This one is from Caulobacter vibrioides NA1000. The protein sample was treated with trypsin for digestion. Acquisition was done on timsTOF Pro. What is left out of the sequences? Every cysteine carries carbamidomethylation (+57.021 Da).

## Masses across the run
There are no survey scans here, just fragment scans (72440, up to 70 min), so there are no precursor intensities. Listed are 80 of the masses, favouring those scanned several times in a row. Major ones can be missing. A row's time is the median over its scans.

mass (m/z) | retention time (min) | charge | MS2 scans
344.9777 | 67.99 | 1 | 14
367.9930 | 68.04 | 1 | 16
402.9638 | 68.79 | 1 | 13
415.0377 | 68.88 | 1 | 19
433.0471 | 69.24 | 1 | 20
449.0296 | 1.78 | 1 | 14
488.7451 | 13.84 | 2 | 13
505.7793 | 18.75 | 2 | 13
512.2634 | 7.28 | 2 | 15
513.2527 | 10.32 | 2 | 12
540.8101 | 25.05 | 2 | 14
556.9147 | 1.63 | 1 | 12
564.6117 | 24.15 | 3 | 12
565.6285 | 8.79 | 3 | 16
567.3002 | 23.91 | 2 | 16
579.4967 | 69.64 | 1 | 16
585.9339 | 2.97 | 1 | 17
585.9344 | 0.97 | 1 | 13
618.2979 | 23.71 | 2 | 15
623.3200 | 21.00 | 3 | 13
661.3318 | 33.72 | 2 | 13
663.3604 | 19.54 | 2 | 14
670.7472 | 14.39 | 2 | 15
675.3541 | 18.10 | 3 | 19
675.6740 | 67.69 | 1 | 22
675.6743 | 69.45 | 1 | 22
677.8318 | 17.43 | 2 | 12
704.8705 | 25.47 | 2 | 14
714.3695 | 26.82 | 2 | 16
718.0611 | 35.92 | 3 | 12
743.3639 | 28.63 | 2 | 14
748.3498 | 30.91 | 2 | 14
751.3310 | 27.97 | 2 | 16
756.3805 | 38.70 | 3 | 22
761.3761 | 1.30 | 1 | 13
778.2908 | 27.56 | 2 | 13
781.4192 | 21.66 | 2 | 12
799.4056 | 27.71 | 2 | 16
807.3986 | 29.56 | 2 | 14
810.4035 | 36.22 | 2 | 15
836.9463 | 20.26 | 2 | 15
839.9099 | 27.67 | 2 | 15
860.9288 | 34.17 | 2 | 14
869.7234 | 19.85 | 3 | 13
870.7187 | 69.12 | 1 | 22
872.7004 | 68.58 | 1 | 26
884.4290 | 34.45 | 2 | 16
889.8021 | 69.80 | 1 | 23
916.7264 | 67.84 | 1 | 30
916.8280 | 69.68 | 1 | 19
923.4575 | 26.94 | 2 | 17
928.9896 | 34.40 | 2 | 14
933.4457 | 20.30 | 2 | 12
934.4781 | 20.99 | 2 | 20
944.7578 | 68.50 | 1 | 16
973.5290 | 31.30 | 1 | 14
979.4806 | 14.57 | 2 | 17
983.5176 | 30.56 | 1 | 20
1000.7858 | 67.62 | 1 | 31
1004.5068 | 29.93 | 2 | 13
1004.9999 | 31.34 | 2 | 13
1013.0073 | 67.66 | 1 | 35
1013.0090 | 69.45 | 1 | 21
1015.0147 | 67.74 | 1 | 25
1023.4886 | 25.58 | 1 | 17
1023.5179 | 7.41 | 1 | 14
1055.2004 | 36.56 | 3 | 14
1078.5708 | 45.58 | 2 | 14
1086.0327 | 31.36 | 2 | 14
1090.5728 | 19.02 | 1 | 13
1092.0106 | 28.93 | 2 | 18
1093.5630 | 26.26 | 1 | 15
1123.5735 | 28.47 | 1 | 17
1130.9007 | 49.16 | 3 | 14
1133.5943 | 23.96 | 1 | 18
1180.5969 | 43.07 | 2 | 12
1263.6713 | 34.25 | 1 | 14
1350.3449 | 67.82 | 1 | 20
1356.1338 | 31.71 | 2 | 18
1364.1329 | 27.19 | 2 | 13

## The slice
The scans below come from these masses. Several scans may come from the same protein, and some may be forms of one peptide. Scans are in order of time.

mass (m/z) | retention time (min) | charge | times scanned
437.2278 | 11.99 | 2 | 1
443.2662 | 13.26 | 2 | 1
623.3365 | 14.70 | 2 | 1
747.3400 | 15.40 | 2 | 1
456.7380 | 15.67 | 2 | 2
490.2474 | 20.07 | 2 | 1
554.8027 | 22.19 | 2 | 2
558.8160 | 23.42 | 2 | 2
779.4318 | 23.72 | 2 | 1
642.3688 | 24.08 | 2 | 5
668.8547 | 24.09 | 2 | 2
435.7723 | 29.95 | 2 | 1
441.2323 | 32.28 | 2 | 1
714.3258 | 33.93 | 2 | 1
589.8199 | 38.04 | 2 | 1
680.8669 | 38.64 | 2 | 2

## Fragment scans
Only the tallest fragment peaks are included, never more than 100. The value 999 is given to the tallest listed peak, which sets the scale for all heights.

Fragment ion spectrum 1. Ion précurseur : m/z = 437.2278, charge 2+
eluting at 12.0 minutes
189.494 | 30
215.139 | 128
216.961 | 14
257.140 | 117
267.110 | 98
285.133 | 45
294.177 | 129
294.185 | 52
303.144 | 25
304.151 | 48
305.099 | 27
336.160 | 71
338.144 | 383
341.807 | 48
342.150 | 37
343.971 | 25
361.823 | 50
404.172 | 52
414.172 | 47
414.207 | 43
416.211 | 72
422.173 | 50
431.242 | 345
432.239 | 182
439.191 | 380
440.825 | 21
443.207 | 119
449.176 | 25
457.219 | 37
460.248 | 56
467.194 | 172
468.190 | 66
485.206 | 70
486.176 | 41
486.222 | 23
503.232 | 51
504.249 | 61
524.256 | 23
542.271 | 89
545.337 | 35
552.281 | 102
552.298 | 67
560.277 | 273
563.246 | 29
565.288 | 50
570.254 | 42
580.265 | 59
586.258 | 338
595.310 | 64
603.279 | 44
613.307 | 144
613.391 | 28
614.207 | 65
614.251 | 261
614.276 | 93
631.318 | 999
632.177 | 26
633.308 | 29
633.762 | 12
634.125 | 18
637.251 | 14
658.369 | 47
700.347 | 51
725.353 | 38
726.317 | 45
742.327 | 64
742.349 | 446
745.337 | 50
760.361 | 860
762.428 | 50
Peak identities: 294.185 [y2], 431.242 [y3], 560.277 [y4], 631.318 [y5], 760.361 [y6], 443.207 [b4], 580.265 [b5], 414.207 [y3-NH3], 542.271 [y4-H2O], 613.307 [y5-H2O], 742.349 [y6-H2O], 215.139 [a2], 257.140 [internal-HF-CO], 267.110 [internal-EH], 285.133 [internal-HF], 338.144 [internal-AEH]
Best candidate: LEAEHFK
P(correct): 99%
Protein: Bifunctional uridylyltransferase/uridylyl-removing enzyme (glnD, B8GWX0)

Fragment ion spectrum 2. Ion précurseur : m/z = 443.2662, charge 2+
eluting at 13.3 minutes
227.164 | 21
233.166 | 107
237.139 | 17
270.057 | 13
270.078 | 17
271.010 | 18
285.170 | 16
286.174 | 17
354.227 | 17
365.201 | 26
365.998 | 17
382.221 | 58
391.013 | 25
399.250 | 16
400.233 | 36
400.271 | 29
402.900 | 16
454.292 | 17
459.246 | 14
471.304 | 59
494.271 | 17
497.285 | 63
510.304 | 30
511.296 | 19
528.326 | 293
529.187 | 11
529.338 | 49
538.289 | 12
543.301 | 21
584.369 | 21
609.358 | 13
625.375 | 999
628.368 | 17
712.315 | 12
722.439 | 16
Peak identities: 400.271 [y3], 471.304 [y4], 528.326 [y5], 625.375 [y6], 511.296 [y5-NH3], 233.166 [a2], 382.221 [internal-PGAR]
Best candidate: FLPGARPK
P(correct): 95%
Protein: Bifunctional uridylyltransferase/uridylyl-removing enzyme (glnD, B8GWX0)

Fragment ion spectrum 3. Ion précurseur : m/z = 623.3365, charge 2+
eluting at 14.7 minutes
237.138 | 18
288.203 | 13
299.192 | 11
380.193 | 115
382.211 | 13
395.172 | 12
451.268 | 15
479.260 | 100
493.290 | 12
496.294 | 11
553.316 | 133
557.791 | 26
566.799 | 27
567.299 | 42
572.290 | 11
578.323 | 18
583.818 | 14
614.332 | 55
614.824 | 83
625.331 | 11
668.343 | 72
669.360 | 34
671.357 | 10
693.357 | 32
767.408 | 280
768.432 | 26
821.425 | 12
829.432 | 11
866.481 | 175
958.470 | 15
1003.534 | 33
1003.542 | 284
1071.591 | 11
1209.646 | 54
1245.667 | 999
Peak identities: 288.203 [y2], 496.294 [y4], 553.316 [y5], 668.343 [y6], 767.408 [y7], 866.481 [y8], 1003.542 [y9], 566.799 [y10^2+], 380.193 [b3], 479.260 [b4], 578.323 [b5], 693.357 [b6], 958.470 [b9], 557.791 [y10-H2O^2+], 451.268 [a4], 614.332 [precursor-H2O^2+], 614.824 [precursor-NH3^2+], 1245.667 [precursor]
Best candidate: LEHVVDGHALR
P(correct): 99%
Protein: Bifunctional uridylyltransferase/uridylyl-removing enzyme (glnD, B8GWX0)

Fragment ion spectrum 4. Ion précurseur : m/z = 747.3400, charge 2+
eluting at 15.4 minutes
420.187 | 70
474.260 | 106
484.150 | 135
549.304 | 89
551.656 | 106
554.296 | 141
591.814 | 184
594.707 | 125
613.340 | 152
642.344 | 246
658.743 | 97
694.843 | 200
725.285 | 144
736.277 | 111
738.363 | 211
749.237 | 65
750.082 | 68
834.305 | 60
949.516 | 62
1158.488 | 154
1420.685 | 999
Peak identities: 474.260 [y4], 642.344 [y6], 554.296 [y5-NH3], 834.305 [b8-H2O]
Best candidate: MGYGDRGDAPAVER
P(correct): 60%
Lower-ranked matches: none of these, probability 40%
Protein: Bifunctional uridylyltransferase/uridylyl-removing enzyme (glnD, B8GWX0), if the peptide is right

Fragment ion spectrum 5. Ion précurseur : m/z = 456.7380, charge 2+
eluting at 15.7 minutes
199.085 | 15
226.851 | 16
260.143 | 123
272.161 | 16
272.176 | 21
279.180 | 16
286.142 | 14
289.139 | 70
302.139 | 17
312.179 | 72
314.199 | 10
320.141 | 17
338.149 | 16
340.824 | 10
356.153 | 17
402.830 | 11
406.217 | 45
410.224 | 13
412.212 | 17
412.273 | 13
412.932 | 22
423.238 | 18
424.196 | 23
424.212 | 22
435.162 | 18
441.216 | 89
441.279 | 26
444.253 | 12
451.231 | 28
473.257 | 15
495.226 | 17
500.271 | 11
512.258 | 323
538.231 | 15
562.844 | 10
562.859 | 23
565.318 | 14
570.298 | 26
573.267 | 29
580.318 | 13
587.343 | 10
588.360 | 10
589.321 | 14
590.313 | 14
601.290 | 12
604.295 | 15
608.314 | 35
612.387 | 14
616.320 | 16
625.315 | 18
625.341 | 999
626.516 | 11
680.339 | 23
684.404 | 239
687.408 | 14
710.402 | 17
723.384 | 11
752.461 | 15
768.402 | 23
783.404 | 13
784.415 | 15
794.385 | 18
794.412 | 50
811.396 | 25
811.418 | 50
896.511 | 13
Peak identities: 312.179 [y2], 441.216 [y3], 512.258 [y4], 625.341 [y5], 811.418 [y6], 406.217 [y6^2+], 601.290 [b5], 424.196 [y3-NH3], 495.226 [y4-NH3], 608.314 [y5-NH3], 794.385 [y6-NH3], 260.143 [a2], 451.231 [internal-LAEH]
Best candidate: TWLAEHR
P(correct): 99%
Protein: peptidoglycan lytic exotransglycosylase (CCNA_03856, A0A0H3CDC9)

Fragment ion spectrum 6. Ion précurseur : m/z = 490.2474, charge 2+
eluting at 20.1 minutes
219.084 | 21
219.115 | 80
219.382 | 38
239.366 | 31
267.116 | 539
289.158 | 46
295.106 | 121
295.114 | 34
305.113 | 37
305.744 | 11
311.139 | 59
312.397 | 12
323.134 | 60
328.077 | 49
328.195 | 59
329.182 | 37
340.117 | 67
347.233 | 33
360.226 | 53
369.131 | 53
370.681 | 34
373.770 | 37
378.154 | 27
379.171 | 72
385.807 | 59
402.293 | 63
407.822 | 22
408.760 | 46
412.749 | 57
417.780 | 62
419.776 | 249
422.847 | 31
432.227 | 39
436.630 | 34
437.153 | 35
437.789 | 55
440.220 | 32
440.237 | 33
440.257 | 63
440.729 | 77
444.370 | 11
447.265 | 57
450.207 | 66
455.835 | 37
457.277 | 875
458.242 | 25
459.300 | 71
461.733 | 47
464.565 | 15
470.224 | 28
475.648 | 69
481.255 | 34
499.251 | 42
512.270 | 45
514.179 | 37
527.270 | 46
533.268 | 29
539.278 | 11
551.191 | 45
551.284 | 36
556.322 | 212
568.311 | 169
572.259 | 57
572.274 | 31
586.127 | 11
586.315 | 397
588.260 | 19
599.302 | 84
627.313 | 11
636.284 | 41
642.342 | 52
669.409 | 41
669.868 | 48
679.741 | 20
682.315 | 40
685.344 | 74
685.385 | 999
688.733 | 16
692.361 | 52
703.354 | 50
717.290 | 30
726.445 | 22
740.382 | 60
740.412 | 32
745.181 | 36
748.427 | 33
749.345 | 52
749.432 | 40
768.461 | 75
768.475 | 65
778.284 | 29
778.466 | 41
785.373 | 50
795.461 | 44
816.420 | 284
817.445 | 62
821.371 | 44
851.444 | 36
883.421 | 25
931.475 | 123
Peak identities: 360.226 [y3], 457.277 [y4], 586.315 [y5], 685.385 [y6], 816.420 [y7], 295.114 [b2], 440.257 [y4-NH3], 568.311 [y5-H2O], 717.290 [b6-NH3], 267.116 [a2]
Best candidate: YMVEPNVK
P(correct): 99%
Protein: Bifunctional uridylyltransferase/uridylyl-removing enzyme (glnD, B8GWX0)

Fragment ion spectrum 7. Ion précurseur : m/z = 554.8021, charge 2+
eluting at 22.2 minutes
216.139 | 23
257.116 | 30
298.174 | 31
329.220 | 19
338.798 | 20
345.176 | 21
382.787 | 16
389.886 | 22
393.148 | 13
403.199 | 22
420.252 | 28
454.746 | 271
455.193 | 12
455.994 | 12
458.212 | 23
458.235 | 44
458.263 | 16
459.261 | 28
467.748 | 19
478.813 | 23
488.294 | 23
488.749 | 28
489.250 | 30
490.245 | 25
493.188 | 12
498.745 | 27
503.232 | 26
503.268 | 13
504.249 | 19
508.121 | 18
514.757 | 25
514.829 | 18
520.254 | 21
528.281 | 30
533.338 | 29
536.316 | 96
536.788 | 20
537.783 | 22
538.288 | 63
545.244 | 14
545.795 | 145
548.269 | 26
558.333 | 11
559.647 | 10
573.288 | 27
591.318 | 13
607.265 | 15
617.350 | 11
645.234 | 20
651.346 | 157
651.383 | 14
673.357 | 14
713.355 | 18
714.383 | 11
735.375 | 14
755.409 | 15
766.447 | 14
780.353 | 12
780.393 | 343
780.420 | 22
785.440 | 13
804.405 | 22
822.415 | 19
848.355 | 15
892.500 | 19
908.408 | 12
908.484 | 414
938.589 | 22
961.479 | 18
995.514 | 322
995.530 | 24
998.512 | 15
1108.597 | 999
Peak identities: 536.316 [y4], 651.346 [y5], 780.393 [y6], 908.484 [y7], 454.746 [y7^2+], 995.514 [y8], 329.220 [b3], 458.263 [b4], 573.288 [b5], 467.748 [b8^2+], 545.795 [precursor-H2O^2+], 1108.597 [precursor], 345.176 [internal-SKE]
Best candidate: LSKEDFTIR
P(correct): 99%
Protein: Bifunctional uridylyltransferase/uridylyl-removing enzyme (glnD, B8GWX0)

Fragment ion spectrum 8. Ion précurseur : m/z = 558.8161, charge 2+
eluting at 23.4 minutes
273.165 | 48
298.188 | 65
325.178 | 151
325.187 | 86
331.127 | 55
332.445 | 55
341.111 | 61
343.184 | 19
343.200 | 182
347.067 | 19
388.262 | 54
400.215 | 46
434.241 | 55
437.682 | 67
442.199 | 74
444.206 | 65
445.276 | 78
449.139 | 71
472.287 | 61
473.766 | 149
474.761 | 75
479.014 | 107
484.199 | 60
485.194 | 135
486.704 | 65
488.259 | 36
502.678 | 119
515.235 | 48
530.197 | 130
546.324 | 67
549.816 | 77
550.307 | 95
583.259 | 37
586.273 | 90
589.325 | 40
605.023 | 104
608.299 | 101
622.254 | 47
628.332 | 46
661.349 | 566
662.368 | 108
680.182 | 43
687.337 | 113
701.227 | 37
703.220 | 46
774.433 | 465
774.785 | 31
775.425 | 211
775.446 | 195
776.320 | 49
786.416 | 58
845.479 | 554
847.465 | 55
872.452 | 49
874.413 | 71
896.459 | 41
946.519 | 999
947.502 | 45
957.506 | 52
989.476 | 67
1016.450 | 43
Peak identities: 388.262 [y4], 445.276 [y5], 546.324 [y6], 661.349 [y7], 774.433 [y8], 845.479 [y9], 946.519 [y10], 473.766 [y10^2+], 343.200 [b4], 325.187 [b4-H2O], 549.816 [precursor-H2O^2+], 550.307 [precursor-NH3^2+], 331.127 [internal-DTGG]
Best candidate: AVTALDTGGAIK
P(correct): 99%
Protein: peptidoglycan lytic exotransglycosylase (CCNA_03856, A0A0H3CDC9)

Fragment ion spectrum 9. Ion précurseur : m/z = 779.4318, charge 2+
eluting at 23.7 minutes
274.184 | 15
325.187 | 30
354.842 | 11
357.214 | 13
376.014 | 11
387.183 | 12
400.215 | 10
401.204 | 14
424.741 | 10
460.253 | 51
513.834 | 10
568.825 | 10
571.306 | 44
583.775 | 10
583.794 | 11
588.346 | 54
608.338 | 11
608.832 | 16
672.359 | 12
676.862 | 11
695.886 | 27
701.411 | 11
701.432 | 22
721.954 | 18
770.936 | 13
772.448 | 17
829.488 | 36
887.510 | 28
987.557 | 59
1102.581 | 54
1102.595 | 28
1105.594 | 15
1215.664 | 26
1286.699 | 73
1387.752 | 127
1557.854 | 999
Relative to scan 8, the neutral mass is about 441.23 Da heavier. Shifted by that mass: scan 8's y4 to 829.488 (y8 here), y6 to 987.557 (y10 here), y7 to 1102.581 (y11 here), y8 to 1215.664 (y12 here), y9 to 1286.699 (y13 here).
Peak identities: 274.184 [y2], 460.253 [y4], 588.346 [y5], 701.432 [y6], 829.488 [y8], 987.557 [y10], 1102.581 [y11], 1215.664 [y12], 608.338 [y12^2+], 1286.699 [y13], 1387.752 [y14], 571.306 [b6], 672.359 [b7], 325.187 [b4-H2O], 1557.854 [precursor], 401.204 [internal-TALD]
Best candidate: AVTALDTGGAIKGEVR
P(correct): 99%
Protein: peptidoglycan lytic exotransglycosylase (CCNA_03856, A0A0H3CDC9)

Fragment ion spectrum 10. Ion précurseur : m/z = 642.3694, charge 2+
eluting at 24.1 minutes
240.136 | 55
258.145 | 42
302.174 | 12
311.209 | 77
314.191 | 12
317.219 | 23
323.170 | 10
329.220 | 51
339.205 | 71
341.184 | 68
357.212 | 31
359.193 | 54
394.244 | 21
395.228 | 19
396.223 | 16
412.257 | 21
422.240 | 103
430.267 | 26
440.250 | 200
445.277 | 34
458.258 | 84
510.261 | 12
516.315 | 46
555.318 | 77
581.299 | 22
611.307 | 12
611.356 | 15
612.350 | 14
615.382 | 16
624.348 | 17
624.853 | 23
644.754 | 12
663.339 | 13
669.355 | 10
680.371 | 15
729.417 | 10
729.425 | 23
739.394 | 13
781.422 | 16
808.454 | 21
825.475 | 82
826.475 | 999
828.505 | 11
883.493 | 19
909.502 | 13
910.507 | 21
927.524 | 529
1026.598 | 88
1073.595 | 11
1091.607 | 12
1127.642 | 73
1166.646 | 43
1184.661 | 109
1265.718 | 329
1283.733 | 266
Peak identities: 317.219 [y3], 445.277 [y4], 516.315 [y5], 615.382 [y6], 729.425 [y7], 826.475 [y8], 927.524 [y9], 1026.598 [y10], 1127.642 [y11], 1184.661 [y12], 258.145 [b3], 357.212 [b4], 458.258 [b5], 555.318 [b6], 669.355 [b7], 909.502 [y9-H2O], 910.507 [y9-NH3], 1166.646 [y12-H2O], 240.136 [b3-H2O], 339.205 [b4-H2O], 440.250 [b5-H2O], 329.220 [a4], 430.267 [a5], 1283.733 [precursor], 359.193 [internal-GTVT]
Best candidate: VGTVTPNVAQAVK
P(correct): 99%
Protein: Large ribosomal subunit protein uL1 (rplA, B8H0P3)

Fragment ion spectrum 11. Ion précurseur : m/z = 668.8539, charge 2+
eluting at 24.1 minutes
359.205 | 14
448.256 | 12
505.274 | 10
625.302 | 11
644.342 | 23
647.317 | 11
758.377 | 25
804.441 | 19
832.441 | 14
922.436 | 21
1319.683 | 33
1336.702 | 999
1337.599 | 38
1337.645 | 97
Peak identities: 448.256 [y4], 505.274 [y5], 832.441 [b8], 804.441 [a8], 1336.702 [precursor]
Best candidate: RVGLSSTMGPGFK
P(correct): 60%
Lower-ranked matches: none of these, probability 40%
Protein: Large ribosomal subunit protein uL1 (rplA, B8H0P3), if the peptide is right

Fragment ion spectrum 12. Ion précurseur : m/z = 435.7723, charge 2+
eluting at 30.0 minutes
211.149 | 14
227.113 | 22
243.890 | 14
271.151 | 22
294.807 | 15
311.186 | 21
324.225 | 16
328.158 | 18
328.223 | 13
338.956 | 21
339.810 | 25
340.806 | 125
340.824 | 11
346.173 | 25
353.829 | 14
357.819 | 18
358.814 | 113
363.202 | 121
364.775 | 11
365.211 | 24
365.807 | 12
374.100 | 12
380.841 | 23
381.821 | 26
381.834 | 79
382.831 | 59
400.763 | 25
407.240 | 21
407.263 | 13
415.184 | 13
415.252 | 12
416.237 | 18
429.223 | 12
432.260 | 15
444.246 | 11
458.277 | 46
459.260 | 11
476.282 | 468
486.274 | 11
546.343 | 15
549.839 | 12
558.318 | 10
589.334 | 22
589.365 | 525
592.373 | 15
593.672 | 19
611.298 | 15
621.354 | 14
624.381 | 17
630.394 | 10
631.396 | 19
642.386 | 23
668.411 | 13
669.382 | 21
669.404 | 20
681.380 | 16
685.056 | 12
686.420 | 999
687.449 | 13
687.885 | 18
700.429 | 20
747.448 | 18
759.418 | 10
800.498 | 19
Peak identities: 363.202 [y3], 476.282 [y4], 589.365 [y5], 686.420 [y6], 346.173 [y3-NH3], 458.277 [y4-H2O], 459.260 [y4-NH3], 668.411 [y6-H2O], 669.382 [y6-NH3], 328.223 [internal-LIT], 415.252 [internal-LITS]
Best candidate: ALPLITSR
P(correct): 98%
Protein: Bifunctional uridylyltransferase/uridylyl-removing enzyme (glnD, B8GWX0)

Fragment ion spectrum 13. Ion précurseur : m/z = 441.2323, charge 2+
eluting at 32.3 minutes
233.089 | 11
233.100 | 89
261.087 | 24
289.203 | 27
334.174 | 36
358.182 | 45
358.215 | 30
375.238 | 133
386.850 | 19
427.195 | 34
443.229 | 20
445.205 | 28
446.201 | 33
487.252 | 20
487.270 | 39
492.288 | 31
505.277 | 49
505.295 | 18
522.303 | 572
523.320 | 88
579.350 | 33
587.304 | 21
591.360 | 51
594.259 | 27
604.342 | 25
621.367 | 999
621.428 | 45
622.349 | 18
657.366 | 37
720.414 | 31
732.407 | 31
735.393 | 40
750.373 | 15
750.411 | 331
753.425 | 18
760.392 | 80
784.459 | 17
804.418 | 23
Peak identities: 375.238 [y3], 522.303 [y4], 621.367 [y5], 750.411 [y6], 261.087 [b2], 594.259 [b5], 358.215 [y3-NH3], 505.277 [y4-NH3], 604.342 [y5-NH3], 732.407 [y6-H2O], 334.174 [internal-VFS]
Best candidate: MEVFSIR
P(correct): 99%
Protein: Bifunctional uridylyltransferase/uridylyl-removing enzyme (glnD, B8GWX0)

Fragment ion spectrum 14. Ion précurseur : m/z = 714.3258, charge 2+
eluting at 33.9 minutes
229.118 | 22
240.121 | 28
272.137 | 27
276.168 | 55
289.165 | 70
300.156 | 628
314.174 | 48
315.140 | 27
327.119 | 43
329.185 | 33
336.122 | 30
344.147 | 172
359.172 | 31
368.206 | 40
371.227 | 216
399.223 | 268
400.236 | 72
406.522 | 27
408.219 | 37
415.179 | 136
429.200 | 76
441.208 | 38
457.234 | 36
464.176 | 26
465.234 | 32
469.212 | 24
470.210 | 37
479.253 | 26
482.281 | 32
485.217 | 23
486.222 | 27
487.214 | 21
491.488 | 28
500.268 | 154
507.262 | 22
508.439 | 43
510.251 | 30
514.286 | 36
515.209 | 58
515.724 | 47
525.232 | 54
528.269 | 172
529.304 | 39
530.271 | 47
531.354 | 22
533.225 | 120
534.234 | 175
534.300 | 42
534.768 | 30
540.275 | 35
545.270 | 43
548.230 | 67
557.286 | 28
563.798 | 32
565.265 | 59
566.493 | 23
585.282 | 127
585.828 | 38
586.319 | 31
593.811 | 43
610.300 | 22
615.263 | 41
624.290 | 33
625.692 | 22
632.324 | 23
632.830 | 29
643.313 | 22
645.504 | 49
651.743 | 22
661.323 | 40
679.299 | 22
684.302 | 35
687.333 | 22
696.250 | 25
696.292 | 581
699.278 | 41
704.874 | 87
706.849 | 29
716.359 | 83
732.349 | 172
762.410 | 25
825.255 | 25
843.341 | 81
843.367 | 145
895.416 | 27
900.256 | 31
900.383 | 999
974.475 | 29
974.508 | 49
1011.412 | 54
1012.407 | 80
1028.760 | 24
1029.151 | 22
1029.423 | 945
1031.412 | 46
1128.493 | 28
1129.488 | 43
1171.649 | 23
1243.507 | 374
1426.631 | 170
Peak identities: 289.165 [y3], 533.225 [y5], 696.292 [y6], 843.367 [y7], 900.383 [y8], 1029.423 [y9], 515.209 [y9^2+], 1128.493 [y10], 1243.507 [y11], 300.156 [b3], 399.223 [b4], 528.269 [b5], 585.282 [b6], 732.349 [b7], 895.416 [b8], 272.137 [y3-NH3], 1011.412 [y9-H2O], 1012.407 [y9-NH3], 510.251 [b5-H2O], 371.227 [a4], 500.268 [a5], 229.118 [internal-LD]
Best candidate: ALDVEGFYEDGGR
P(correct): 99%
Protein: Bifunctional uridylyltransferase/uridylyl-removing enzyme (glnD, B8GWX0)

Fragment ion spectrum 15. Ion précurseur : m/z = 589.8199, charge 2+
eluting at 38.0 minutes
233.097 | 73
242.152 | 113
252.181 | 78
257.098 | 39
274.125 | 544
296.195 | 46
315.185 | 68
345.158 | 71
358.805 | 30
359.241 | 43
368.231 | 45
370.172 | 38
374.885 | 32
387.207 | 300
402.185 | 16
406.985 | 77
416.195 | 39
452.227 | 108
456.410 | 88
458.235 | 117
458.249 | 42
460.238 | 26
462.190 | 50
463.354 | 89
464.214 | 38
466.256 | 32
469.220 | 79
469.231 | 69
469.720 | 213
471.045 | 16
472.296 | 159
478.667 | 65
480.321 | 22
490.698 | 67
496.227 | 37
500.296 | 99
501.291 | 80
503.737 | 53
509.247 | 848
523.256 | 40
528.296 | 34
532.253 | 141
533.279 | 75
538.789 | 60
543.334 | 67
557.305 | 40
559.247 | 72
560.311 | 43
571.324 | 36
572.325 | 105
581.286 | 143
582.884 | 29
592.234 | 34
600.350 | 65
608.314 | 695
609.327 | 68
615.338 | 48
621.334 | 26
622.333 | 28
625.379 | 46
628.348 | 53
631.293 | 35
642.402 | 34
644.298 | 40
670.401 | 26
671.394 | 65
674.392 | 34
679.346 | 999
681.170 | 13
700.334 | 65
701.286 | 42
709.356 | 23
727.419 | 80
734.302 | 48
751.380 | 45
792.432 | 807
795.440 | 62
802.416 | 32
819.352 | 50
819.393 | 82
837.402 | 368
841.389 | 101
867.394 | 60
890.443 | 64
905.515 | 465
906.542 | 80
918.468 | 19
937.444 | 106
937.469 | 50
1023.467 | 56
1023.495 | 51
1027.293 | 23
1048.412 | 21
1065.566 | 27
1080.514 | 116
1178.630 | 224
Peak identities: 452.227 [y4], 509.247 [y5], 608.314 [y6], 679.346 [y7], 792.432 [y8], 905.515 [y9], 1065.566 [y10], 533.279 [y10^2+], 274.125 [b2], 387.207 [b3], 500.296 [b4], 571.324 [b5], 670.401 [b6], 727.419 [b7], 472.296 [a4], 543.334 [a5], 642.402 [a6], 1178.630 [precursor]
Best candidate: LCLLAVGGYGR
P(correct): 99%
Protein: Bifunctional uridylyltransferase/uridylyl-removing enzyme (glnD, B8GWX0)
Looks chimeric with: VGWSEFDAIR (2+), giving 359.241 [y3], 621.334 [y5], 1023.495 [y8], 1080.514 [y9]

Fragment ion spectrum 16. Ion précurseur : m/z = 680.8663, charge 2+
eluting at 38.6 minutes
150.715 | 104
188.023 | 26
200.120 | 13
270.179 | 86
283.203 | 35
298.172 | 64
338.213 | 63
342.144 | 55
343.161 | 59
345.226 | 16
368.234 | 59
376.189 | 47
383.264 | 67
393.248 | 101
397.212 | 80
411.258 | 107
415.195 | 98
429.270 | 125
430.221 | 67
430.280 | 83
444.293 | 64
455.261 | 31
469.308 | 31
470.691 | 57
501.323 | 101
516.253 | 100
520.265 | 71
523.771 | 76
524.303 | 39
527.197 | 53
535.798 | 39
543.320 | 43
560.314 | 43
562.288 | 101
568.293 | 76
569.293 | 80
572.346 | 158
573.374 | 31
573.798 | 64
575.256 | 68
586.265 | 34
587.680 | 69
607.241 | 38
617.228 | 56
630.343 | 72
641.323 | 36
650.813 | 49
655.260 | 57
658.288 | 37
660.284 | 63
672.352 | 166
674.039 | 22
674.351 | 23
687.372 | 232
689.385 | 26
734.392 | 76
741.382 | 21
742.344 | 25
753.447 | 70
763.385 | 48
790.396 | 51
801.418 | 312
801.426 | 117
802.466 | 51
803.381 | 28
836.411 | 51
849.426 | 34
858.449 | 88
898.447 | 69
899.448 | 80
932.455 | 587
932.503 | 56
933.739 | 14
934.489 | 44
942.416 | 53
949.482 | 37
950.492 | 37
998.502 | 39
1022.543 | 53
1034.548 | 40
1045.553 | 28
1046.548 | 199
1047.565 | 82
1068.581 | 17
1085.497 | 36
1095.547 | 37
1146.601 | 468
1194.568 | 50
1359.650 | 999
Peak identities: 345.226 [y3], 444.293 [y4], 501.323 [y5], 572.346 [y6], 687.372 [y7], 801.418 [y8], 932.455 [y9], 1045.553 [y10], 1146.601 [y11], 573.798 [y11^2+], 630.343 [y12^2+], 429.270 [b4], 560.314 [b5], 674.351 [b6], 298.172 [b3-H2O], 411.258 [b4-H2O], 998.502 [b10-H2O], 672.352 [precursor-NH3^2+], 270.179 [internal-GVL], 343.161 [internal-DAGV]
Best candidate: TLTLMNDAGVLGR
P(correct): 99%
Protein: Bifunctional uridylyltransferase/uridylyl-removing enzyme (glnD, B8GWX0)

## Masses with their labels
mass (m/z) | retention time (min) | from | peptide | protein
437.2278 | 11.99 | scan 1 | LEAEHFK | glnD
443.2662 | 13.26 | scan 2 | FLPGARPK | glnD
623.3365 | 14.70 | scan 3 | LEHVVDGHALR | glnD
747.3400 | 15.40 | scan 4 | MGYGDRGDAPAVER (uncertain) | glnD, if the peptide is right
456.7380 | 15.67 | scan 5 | TWLAEHR | peptidoglycan lytic exotransglycosylase (A0A0H3CDC9)
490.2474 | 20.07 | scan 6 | YMVEPNVK | glnD
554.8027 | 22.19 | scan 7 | LSKEDFTIR | glnD
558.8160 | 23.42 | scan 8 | AVTALDTGGAIK | peptidoglycan lytic exotransglycosylase (A0A0H3CDC9)
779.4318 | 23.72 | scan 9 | AVTALDTGGAIKGEVR | peptidoglycan lytic exotransglycosylase (A0A0H3CDC9)
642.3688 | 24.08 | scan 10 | VGTVTPNVAQAVK | rplA
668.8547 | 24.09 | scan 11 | RVGLSSTMGPGFK (uncertain) | rplA, if the peptide is right
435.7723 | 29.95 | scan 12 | ALPLITSR | glnD
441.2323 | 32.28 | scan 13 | MEVFSIR | glnD
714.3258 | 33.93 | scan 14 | ALDVEGFYEDGGR | glnD
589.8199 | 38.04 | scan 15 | LCLLAVGGYGR | glnD
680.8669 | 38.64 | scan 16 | TLTLMNDAGVLGR | glnD

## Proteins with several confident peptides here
- Scans 1, 2, 3, 6, 7, 12, 13, 14, 15 and 16: 10 peptides of Bifunctional uridylyltransferase/uridylyl-removing enzyme (glnD, B8GWX0). These scans cover residues 10-20, 104-114, 168-176, 231-238, 269-275, 353-359, 368-375, 378-390, 431-438 and 462-474 of its 940 residues. Scan 4 may belong here too.
- Scans 5, 8 and 9: 3 peptides of peptidoglycan lytic exotransglycosylase (CCNA_03856, A0A0H3CDC9). These scans cover residues 270-276 and 349-364 of its 395 residues.